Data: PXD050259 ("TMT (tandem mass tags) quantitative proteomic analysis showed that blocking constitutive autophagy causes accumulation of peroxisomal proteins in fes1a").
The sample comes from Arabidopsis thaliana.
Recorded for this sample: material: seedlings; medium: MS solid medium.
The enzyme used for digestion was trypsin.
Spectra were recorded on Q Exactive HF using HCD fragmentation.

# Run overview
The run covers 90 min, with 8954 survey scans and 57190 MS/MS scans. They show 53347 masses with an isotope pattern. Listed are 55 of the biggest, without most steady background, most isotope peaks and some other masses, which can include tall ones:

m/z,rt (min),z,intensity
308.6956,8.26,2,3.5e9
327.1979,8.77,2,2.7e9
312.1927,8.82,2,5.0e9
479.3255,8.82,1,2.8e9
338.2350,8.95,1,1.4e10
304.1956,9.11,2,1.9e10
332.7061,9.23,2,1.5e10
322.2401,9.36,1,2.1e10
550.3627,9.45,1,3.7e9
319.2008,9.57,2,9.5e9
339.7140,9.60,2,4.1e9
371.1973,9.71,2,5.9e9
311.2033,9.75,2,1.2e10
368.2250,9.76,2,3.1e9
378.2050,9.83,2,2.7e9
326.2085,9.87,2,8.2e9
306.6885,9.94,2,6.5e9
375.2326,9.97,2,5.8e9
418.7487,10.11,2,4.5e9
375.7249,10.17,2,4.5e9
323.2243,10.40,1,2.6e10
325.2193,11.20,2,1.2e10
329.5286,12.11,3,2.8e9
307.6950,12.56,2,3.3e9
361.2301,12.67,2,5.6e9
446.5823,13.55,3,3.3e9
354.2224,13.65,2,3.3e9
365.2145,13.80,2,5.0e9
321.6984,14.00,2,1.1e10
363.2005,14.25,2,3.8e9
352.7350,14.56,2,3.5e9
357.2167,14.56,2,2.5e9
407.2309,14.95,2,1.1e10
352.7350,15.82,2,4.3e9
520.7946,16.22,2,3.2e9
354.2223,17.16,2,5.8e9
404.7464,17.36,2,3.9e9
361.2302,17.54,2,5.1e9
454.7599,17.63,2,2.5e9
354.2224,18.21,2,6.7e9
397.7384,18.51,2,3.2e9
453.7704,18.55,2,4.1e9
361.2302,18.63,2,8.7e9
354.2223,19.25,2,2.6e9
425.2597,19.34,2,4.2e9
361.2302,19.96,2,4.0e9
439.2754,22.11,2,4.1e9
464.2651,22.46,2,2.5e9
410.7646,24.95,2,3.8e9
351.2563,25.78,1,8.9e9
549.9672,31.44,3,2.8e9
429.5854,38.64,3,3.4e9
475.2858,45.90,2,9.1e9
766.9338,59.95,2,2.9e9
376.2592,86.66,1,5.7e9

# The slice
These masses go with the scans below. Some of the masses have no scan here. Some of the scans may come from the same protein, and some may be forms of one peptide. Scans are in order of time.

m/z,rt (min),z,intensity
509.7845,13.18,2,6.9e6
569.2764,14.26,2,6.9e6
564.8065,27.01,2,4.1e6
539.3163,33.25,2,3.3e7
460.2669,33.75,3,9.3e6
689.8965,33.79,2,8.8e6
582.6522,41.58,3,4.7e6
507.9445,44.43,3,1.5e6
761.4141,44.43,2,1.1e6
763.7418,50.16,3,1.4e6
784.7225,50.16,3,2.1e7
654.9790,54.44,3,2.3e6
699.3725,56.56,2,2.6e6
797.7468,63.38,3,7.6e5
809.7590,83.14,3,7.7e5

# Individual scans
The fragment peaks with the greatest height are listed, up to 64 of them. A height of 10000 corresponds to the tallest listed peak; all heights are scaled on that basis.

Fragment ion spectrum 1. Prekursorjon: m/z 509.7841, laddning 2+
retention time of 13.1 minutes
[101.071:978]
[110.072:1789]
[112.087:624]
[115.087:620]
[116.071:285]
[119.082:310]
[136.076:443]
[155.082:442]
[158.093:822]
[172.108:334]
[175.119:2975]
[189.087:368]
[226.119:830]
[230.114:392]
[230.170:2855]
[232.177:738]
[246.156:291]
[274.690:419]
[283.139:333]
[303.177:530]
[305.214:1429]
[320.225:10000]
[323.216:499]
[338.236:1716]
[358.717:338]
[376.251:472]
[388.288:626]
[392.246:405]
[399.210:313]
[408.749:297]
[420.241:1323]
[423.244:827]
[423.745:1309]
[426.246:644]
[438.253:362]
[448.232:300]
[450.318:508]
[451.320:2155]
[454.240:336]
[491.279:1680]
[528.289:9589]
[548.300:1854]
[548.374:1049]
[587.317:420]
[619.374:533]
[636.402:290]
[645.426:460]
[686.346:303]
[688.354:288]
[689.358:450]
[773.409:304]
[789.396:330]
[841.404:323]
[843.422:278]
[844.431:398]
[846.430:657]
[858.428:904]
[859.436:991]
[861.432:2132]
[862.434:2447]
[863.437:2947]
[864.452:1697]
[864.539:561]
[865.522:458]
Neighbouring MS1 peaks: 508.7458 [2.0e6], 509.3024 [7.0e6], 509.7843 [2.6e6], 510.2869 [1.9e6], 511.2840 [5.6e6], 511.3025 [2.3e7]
Identified fragments: 175.119: y1, 246.156: y2, 528.289: y5, 376.251: b1, 491.279: b2, 548.300: b3, 773.409: b5, 158.093: y1-NH3, 454.240: y4-NH3, 283.139: int. GPQ, 101.071: imm Q, 112.087: imm R-NH3, 305.214: cleaved tag
Candidate: (+304.21)-ADGPQAR (0.90)
Source protein: hypothetical protein (At1g23750, A0A178WE05)

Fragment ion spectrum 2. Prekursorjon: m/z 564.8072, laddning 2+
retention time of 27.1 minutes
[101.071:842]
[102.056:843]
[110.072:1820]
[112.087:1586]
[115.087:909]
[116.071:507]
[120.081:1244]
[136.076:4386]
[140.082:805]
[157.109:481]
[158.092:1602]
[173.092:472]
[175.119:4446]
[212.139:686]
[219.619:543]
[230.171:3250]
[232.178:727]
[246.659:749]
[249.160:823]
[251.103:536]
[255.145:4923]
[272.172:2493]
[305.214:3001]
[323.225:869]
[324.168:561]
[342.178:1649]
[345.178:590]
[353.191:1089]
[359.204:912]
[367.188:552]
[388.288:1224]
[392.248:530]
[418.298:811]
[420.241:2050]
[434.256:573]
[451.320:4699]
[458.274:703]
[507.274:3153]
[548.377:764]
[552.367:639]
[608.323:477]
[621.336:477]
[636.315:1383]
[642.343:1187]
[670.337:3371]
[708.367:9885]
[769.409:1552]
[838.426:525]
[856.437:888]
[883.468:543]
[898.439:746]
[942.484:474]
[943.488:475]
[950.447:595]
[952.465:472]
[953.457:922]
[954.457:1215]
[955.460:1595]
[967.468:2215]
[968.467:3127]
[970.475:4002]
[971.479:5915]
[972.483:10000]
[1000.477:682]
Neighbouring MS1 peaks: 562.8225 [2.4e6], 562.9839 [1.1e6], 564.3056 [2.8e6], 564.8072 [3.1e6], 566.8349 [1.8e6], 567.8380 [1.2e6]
Identified fragments: 175.119: y1, 272.172: y2, 359.204: y3, 458.274: y4, 621.336: y5, 708.367: y6, 420.241: b1, 507.274: b2, 670.337: b3, 769.409: b4, 856.437: b5, 157.109: y1-H2O, 158.092: y1-NH3, 255.145: y2-NH3, 342.178: y3-NH3, 838.426: b5-H2O, 392.248: a1, 642.343: a3, 251.103: int. SY, 112.087: imm R-NH3, 136.076: imm Y, 305.214: cleaved tag
Candidate: (+304.21)-DSYVSPR with an M+1 precursor (0.99)
Source protein: Calcium-dependent lipid-binding family protein (At1g48090, A0A1P8AMQ1)

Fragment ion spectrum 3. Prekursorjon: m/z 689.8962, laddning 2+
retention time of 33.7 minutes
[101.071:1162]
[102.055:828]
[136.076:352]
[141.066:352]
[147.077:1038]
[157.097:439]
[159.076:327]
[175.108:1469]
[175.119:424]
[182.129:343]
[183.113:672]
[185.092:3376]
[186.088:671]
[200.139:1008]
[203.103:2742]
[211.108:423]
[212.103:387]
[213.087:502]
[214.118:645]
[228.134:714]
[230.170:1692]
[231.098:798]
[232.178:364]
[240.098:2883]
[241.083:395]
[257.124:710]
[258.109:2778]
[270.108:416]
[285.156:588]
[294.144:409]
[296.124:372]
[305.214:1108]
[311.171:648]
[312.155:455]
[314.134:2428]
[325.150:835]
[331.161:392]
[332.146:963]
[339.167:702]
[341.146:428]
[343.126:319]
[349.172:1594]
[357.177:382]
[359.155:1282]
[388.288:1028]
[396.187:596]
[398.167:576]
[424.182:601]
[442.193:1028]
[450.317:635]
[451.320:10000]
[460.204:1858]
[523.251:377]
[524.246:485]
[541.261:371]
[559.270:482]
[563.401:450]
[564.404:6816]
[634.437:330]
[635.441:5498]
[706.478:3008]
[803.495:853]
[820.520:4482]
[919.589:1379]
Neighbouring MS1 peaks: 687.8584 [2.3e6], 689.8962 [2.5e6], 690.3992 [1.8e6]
Identified fragments: 451.320: y1, 564.404: y2, 635.441: y3, 706.478: y4, 820.520: y5, 919.589: y6, 203.103: b2, 332.146: b3, 460.204: b4, 559.270: b5, 803.495: y5-NH3, 185.092: b2-H2O, 314.134: b3-H2O, 442.193: b4-H2O, 541.261: b5-H2O, 175.108: a2, 186.088: int. NA, 200.139: int. QV-CO, 213.087: int. TE-H2O, 214.118: int. VN, 228.134: int. QV, 231.098: int. TE, 240.098: int. EQ-H2O, 257.124: int. NAA, 258.109: int. EQ, 285.156: int. VNA, 339.167: int. EQV-H2O, 341.146: int. TEQ-H2O, 357.177: int. EQV, 359.155: int. TEQ, 101.071: imm Q, 102.055: imm E, 305.214: cleaved tag
Candidate: TTEQVNAALK(+304.21) (0.99)
Source protein: Pyrophosphate--fructose 6-phosphate 1-phosphotransferase subunit alpha 1 (PFP-ALPHA1, Q9SYP2) (or a close relative)

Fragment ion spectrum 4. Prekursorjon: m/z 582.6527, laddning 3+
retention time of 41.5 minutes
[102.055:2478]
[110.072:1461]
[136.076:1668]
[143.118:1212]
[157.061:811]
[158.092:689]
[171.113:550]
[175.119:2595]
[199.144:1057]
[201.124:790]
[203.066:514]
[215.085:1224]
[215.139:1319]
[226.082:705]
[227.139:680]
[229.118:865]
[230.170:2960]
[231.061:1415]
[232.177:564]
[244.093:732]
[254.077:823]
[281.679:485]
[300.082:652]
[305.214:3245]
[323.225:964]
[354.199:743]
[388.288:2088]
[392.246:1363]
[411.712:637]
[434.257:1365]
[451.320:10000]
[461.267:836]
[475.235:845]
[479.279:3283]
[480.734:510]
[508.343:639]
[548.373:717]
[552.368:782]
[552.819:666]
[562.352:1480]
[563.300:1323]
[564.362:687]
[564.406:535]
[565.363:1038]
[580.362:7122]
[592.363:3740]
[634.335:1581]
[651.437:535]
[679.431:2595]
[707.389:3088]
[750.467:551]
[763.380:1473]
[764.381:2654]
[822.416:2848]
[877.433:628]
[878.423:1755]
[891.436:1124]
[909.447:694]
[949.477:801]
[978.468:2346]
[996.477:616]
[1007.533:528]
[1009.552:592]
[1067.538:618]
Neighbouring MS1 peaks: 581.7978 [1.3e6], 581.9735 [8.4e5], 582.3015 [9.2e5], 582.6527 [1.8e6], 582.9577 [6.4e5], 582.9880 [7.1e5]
Identified fragments: 451.320: y1, 580.362: y2, 679.431: y3, 750.467: y4, 634.335: y9++, 392.246: b1, 479.279: b2, 592.363: b3, 707.389: b4, 822.416: b5, 909.447: b6, 996.477: b7, 562.352: y2-H2O, 281.679: y2-H2O++, 461.267: b2-H2O, 891.436: b6-H2O, 978.468: b7-H2O, 564.362: a3, 143.118: int. AV-CO, 171.113: int. AV, 201.124: int. SL, 203.066: int. DS, 229.118: int. LD, 231.061: int. DD, 102.055: imm E, 305.214: cleaved tag
Candidate: (+304.21)-SSLDDSSAVEK(+304.21) (0.99)
Source protein: Calcium-dependent lipid-binding family protein (At1g48090, A0A1P8AMQ1)

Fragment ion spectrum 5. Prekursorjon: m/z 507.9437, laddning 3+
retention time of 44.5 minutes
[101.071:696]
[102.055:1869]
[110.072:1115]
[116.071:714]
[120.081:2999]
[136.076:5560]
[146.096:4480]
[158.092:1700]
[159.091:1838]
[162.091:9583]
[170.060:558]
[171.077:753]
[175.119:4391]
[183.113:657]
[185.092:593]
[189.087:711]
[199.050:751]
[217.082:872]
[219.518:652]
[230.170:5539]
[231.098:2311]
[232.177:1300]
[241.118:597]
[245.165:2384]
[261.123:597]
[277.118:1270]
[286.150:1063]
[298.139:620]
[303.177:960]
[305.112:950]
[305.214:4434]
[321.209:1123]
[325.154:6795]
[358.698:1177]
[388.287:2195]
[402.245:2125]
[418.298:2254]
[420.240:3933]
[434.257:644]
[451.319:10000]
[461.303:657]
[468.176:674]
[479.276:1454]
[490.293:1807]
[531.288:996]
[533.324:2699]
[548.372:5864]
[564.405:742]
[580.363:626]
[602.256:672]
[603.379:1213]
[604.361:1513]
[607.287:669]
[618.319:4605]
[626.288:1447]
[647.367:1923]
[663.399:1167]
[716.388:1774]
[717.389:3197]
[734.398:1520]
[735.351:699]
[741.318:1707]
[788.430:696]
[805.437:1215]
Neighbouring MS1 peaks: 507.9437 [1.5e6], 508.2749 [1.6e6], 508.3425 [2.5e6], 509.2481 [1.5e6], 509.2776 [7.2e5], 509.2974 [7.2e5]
Identified fragments: 175.119: y1, 303.177: y3, 402.245: y4, 531.288: y5, 618.319: y6, 717.389: y7, 788.430: y8, 418.298: b1, 533.324: b2, 647.367: b3, 734.398: b4, 805.437: b5, 158.092: y1-NH3, 286.150: y3-NH3, 716.388: b4-H2O, 102.055: imm E, 305.214: cleaved tag
Candidate: (+304.21)-LDNSAVSEVGAR (0.99)
Source protein: Methyltransferase FkbM domain-containing protein (C24_LOCUS8912, A0A5S9X1Y5)

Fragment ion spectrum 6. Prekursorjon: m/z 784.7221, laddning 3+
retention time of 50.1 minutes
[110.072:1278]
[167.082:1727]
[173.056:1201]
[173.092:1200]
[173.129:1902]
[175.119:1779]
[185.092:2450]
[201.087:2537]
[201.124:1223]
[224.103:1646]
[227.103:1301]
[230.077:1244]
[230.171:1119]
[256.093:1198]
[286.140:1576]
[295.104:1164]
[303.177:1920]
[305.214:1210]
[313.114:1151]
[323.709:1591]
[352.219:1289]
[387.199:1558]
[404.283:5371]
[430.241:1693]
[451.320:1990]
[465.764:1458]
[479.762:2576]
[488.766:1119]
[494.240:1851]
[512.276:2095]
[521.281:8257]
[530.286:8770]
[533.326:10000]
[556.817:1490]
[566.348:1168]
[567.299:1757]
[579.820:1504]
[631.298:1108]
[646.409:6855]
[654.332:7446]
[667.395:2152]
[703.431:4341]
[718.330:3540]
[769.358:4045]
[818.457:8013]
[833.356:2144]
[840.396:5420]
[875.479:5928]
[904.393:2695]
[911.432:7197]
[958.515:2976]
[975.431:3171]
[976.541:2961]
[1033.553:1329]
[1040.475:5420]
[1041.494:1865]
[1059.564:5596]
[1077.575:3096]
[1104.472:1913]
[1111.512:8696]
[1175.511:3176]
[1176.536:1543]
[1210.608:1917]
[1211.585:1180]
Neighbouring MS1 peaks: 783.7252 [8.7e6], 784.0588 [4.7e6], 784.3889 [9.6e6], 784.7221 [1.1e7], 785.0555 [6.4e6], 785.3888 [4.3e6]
Identified fragments: 175.119: y1, 494.240: y4, 631.298: y5, 718.330: y6, 833.356: y7, 904.393: y8, 975.431: y9, 1104.472: y10, 1175.511: y11, 404.283: b1, 533.326: b2, 646.409: b3, 703.431: b4, 818.457: b5, 875.479: b6, 1077.575: b8, 430.241: y4-CH4SO, 567.299: y5-CH4SO, 654.332: y6-CH4SO, 769.358: y7-CH4SO, 840.396: y8-CH4SO, 911.432: y9-CH4SO, 1040.475: y10-CH4SO, 1111.512: y11-CH4SO, 958.515: b7-H2O, 1059.564: b8-H2O, 173.056: int. GD, 173.092: int. AE-CO, 173.129: int. TV-CO, 201.087: int. AE, 201.124: int. TV, 230.077: int. GDG, 286.140: int. LGD, 110.072: imm H, 305.214: cleaved tag
Candidate: (+304.21)-VELGDGTTVAEAADSHTM(+15.99)AR with an M+1 precursor (0.99)
Source protein: Pyrophosphate--fructose 6-phosphate 1-phosphotransferase subunit alpha 1 (PFP-ALPHA1, Q9SYP2)

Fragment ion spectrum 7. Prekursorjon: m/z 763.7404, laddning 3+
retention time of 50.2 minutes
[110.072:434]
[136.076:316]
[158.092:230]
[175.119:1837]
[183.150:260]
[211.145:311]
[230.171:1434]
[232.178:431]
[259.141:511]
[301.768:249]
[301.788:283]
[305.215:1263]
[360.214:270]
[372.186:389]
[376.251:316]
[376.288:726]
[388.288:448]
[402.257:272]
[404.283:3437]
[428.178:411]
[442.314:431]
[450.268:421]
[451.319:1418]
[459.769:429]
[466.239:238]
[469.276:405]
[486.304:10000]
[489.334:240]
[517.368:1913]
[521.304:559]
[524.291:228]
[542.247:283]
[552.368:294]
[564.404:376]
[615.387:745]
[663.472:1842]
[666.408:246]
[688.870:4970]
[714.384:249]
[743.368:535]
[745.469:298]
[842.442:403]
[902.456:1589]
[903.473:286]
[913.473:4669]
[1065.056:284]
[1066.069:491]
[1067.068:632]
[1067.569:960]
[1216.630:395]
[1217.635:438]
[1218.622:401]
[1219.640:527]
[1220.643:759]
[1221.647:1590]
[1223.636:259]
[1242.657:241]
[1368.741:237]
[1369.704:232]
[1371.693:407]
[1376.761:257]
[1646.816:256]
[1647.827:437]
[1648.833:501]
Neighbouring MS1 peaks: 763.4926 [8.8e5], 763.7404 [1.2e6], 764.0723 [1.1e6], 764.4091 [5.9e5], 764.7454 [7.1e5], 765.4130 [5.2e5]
Identified fragments: 175.119: y1, 486.304: y4, 913.473: y8, 376.251: b1, 489.334: b2, 402.257: b5++, 459.769: b6++, 524.291: b7++, 688.870: b10++, 902.456: b14++, 158.092: y1-NH3, 259.141: y2-NH3, 469.276: y4-NH3, 183.150: int. PI-CO, 211.145: int. PI, 428.178: int. DPTN, 305.215: cleaved tag
Candidate: (+304.21)-AITGRDETLDPTNDPITR (0.90)
Source protein: Calcium-dependent lipid-binding family protein (At1g48090, A0A1P8AMQ1)

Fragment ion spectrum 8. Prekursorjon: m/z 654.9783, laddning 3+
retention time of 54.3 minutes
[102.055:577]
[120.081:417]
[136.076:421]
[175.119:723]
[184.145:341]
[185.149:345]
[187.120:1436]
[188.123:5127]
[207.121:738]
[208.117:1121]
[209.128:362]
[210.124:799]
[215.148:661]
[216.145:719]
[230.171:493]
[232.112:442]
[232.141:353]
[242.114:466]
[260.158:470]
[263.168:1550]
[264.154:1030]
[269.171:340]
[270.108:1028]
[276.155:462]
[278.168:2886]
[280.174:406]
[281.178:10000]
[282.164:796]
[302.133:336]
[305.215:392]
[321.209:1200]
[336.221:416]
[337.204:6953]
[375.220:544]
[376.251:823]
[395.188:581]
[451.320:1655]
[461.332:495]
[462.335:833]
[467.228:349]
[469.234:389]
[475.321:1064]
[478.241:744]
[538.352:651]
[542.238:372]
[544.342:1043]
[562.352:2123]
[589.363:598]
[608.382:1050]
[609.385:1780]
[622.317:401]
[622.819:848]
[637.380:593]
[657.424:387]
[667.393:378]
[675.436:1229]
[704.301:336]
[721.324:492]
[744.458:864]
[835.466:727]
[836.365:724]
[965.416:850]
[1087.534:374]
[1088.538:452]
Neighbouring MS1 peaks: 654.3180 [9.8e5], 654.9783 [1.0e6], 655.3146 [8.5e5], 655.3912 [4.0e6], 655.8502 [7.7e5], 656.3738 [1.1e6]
Identified fragments: 175.119: y1, 232.141: y2, 542.238: y4, 376.251: b1, 475.321: b2, 562.352: b3, 675.436: b4, 835.466: b5, 478.241: y4-CH4SO, 721.324: y6-CH4SO, 544.342: b3-H2O, 657.424: b4-H2O, 102.055: imm E, 136.076: imm Y, 305.215: cleaved tag
Candidate: (+304.21)-AVSLC(+57.02)VEDQDYM(+15.99)GR (0.90)
Source protein: Pyrophosphate--fructose 6-phosphate 1-phosphotransferase subunit alpha 1 (PFP-ALPHA1, Q9SYP2)

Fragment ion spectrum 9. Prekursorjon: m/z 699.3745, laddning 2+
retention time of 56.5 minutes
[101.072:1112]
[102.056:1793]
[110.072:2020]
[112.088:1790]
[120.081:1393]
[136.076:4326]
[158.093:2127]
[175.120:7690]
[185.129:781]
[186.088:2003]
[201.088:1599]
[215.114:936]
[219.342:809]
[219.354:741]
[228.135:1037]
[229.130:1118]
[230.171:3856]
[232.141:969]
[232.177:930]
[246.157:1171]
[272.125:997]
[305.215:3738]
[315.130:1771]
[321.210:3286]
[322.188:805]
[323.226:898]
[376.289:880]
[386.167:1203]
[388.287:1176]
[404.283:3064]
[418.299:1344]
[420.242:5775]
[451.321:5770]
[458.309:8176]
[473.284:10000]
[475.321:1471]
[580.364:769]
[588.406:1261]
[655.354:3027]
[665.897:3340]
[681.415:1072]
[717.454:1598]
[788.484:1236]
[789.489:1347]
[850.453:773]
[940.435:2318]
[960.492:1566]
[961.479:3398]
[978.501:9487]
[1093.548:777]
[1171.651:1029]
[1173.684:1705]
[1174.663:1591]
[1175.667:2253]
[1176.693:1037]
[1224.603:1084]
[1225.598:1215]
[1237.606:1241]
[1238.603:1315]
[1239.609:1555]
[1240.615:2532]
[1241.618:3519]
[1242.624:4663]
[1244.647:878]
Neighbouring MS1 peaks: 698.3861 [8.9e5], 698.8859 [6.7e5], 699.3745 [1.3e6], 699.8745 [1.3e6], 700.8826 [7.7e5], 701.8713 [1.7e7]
Identified fragments: 175.120: y1, 232.141: y2, 458.309: y4, 978.501: y9, 420.242: b1, 940.435: b6, 158.093: y1-NH3, 215.114: y2-NH3, 960.492: y9-H2O, 961.479: y9-NH3, 101.072: imm Q, 112.088: imm R-NH3, 136.076: imm Y, 305.215: cleaved tag
Candidate: (+304.21)-N(+0.98)QGGYDLLGR (0.99)
Source protein: Pyrophosphate--fructose 6-phosphate 1-phosphotransferase subunit alpha 1 (PFP-ALPHA1, Q9SYP2)

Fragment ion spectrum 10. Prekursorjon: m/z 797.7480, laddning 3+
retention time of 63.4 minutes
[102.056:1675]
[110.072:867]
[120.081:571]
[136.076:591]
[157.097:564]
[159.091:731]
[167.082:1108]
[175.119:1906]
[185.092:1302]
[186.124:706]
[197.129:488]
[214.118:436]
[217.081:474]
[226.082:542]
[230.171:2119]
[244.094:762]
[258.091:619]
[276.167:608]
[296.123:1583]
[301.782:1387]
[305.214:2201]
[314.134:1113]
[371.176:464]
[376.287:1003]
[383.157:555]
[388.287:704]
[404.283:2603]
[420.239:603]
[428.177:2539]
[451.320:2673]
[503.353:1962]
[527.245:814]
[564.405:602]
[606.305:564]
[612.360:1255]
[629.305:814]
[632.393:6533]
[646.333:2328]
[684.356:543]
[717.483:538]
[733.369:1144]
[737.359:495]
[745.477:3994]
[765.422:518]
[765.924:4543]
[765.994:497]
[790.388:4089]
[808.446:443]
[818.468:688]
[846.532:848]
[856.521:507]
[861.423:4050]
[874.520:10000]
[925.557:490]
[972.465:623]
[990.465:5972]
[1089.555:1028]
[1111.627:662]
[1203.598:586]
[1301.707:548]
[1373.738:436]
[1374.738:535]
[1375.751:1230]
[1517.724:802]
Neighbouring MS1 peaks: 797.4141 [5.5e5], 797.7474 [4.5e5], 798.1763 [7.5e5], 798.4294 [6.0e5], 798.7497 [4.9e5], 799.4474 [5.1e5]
Identified fragments: 175.119: y1, 276.167: y2, 646.333: y5, 733.369: y6, 790.388: y7, 861.423: y8, 990.465: y9, 1089.555: y10, 1203.598: y11, 404.283: b1, 503.353: b2, 632.393: b3, 745.477: b4, 874.520: b5, 1301.707: b9, 186.124: y3-H2O++, 629.305: y5-NH3, 972.465: y9-H2O, 856.521: b5-H2O, 376.287: a1, 717.483: a4, 846.532: a5, 157.097: int. PS-CO, 167.082: int. PS-H2O, 185.092: int. PS, 214.118: int. NV, 217.081: int. SE, 226.082: int. EN-H2O, 244.094: int. EN, 258.091: int. PC(+57.02), 296.123: int. EPS-H2O, 314.134: int. EPS, 371.176: int. PC(+57.02)L, 428.177: int. PSEN, 527.245: int. PSENV, 102.056: imm E, 305.214: cleaved tag
Candidate: (+304.21)-VVEIEPSENVEAGSPC(+57.02)LTR with an M+1 precursor (0.99)
Source protein: Calcium-dependent lipid-binding family protein (At1g48090, A0A1P8AMQ1)

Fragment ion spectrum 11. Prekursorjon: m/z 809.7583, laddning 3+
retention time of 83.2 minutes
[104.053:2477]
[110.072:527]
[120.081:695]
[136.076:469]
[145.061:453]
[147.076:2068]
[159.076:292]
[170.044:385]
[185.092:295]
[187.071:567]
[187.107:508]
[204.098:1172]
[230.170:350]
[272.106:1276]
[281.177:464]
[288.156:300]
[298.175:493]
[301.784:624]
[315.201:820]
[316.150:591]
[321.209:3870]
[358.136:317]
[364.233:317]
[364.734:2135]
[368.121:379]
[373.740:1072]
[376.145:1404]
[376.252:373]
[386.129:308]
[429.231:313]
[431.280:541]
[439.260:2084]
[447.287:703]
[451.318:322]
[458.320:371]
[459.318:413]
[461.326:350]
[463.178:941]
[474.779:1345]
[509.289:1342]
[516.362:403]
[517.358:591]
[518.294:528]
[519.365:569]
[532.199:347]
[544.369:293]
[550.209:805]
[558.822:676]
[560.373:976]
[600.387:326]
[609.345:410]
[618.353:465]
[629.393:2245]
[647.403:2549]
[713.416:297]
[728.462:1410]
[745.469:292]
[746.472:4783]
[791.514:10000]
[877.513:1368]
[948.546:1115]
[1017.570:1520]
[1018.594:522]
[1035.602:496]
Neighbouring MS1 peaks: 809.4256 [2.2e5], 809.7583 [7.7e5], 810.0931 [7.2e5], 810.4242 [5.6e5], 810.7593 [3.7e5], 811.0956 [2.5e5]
Identified fragments: 147.076: y1, 204.098: y2, 376.145: y4, 463.178: y5, 550.209: y6, 376.252: b1, 447.287: b2, 560.373: b3, 647.403: b4, 746.472: b5, 877.513: b6, 948.546: b7, 187.071: y2-NH3, 358.136: y4-H2O, 532.199: y6-H2O, 629.393: b4-H2O, 728.462: b5-H2O, 1017.570: b8-H2O, 159.076: int. AS, 187.107: int. SV, 288.156: int. SVT, 316.150: int. VTD, 429.231: int. TDVL, 104.053: imm M
Candidate: (+304.21)-AALSVMASVTDVLTTISSN(+0.98)GGQ (0.95)
Source protein: Pyrophosphate--fructose 6-phosphate 1-phosphotransferase subunit alpha 1 (PFP-ALPHA1, Q9SYP2)

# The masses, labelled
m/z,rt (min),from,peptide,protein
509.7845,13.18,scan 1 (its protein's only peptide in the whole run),(+304.21)-ADGPQAR,hypothetical protein (A0A178WE05) (rests on one peptide)
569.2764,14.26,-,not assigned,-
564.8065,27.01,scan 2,(+304.21)-DSYVSPR with an M+1 precursor,Calcium-dependent lipid-binding family protein (A0A1P8AMQ1)
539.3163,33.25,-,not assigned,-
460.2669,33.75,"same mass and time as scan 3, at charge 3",TTEQVNAALK(+304.21),PFP-ALPHA1 (or a close relative)
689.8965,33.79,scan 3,TTEQVNAALK(+304.21),PFP-ALPHA1 (or a close relative)
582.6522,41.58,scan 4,(+304.21)-SSLDDSSAVEK(+304.21),Calcium-dependent lipid-binding family protein (A0A1P8AMQ1)
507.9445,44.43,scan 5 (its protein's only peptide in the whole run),(+304.21)-LDNSAVSEVGAR,Methyltransferase FkbM domain-containing protein (A0A5S9X1Y5) (rests on one peptide)
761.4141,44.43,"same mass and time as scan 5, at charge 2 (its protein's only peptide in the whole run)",(+304.21)-LDNSAVSEVGAR,Methyltransferase FkbM domain-containing protein (A0A5S9X1Y5) (rests on one peptide)
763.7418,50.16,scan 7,(+304.21)-AITGRDETLDPTNDPITR,Calcium-dependent lipid-binding family protein (A0A1P8AMQ1)
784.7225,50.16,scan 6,(+304.21)-VELGDGTTVAEAADSHTM(+15.99)AR with an M+1 precursor,PFP-ALPHA1
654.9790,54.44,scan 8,(+304.21)-AVSLC(+57.02)VEDQDYM(+15.99)GR,PFP-ALPHA1
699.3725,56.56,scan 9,(+304.21)-N(+0.98)QGGYDLLGR,PFP-ALPHA1
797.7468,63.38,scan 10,(+304.21)-VVEIEPSENVEAGSPC(+57.02)LTR with an M+1 precursor,Calcium-dependent lipid-binding family protein (A0A1P8AMQ1)
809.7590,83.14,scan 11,(+304.21)-AALSVMASVTDVLTTISSN(+0.98)GGQ,PFP-ALPHA1

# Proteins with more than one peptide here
- Scans 2, 4, 7 and 10: 4 peptides of Calcium-dependent lipid-binding family protein (At1g48090, A0A1P8AMQ1). These scans cover residues 1771-1788, 1951-1961, 3207-3225 and 3282-3288 of its 4173 residues.
- Scans 3, 6, 8, 9 and 11: 5 peptides of Pyrophosphate--fructose 6-phosphate 1-phosphotransferase subunit alpha 1 (PFP-ALPHA1, Q9SYP2). These scans cover residues 36-55, 149-158, 165-174, 554-567 and 593-614 of its 614 residues. 1 of the peptides could also come from a close relative.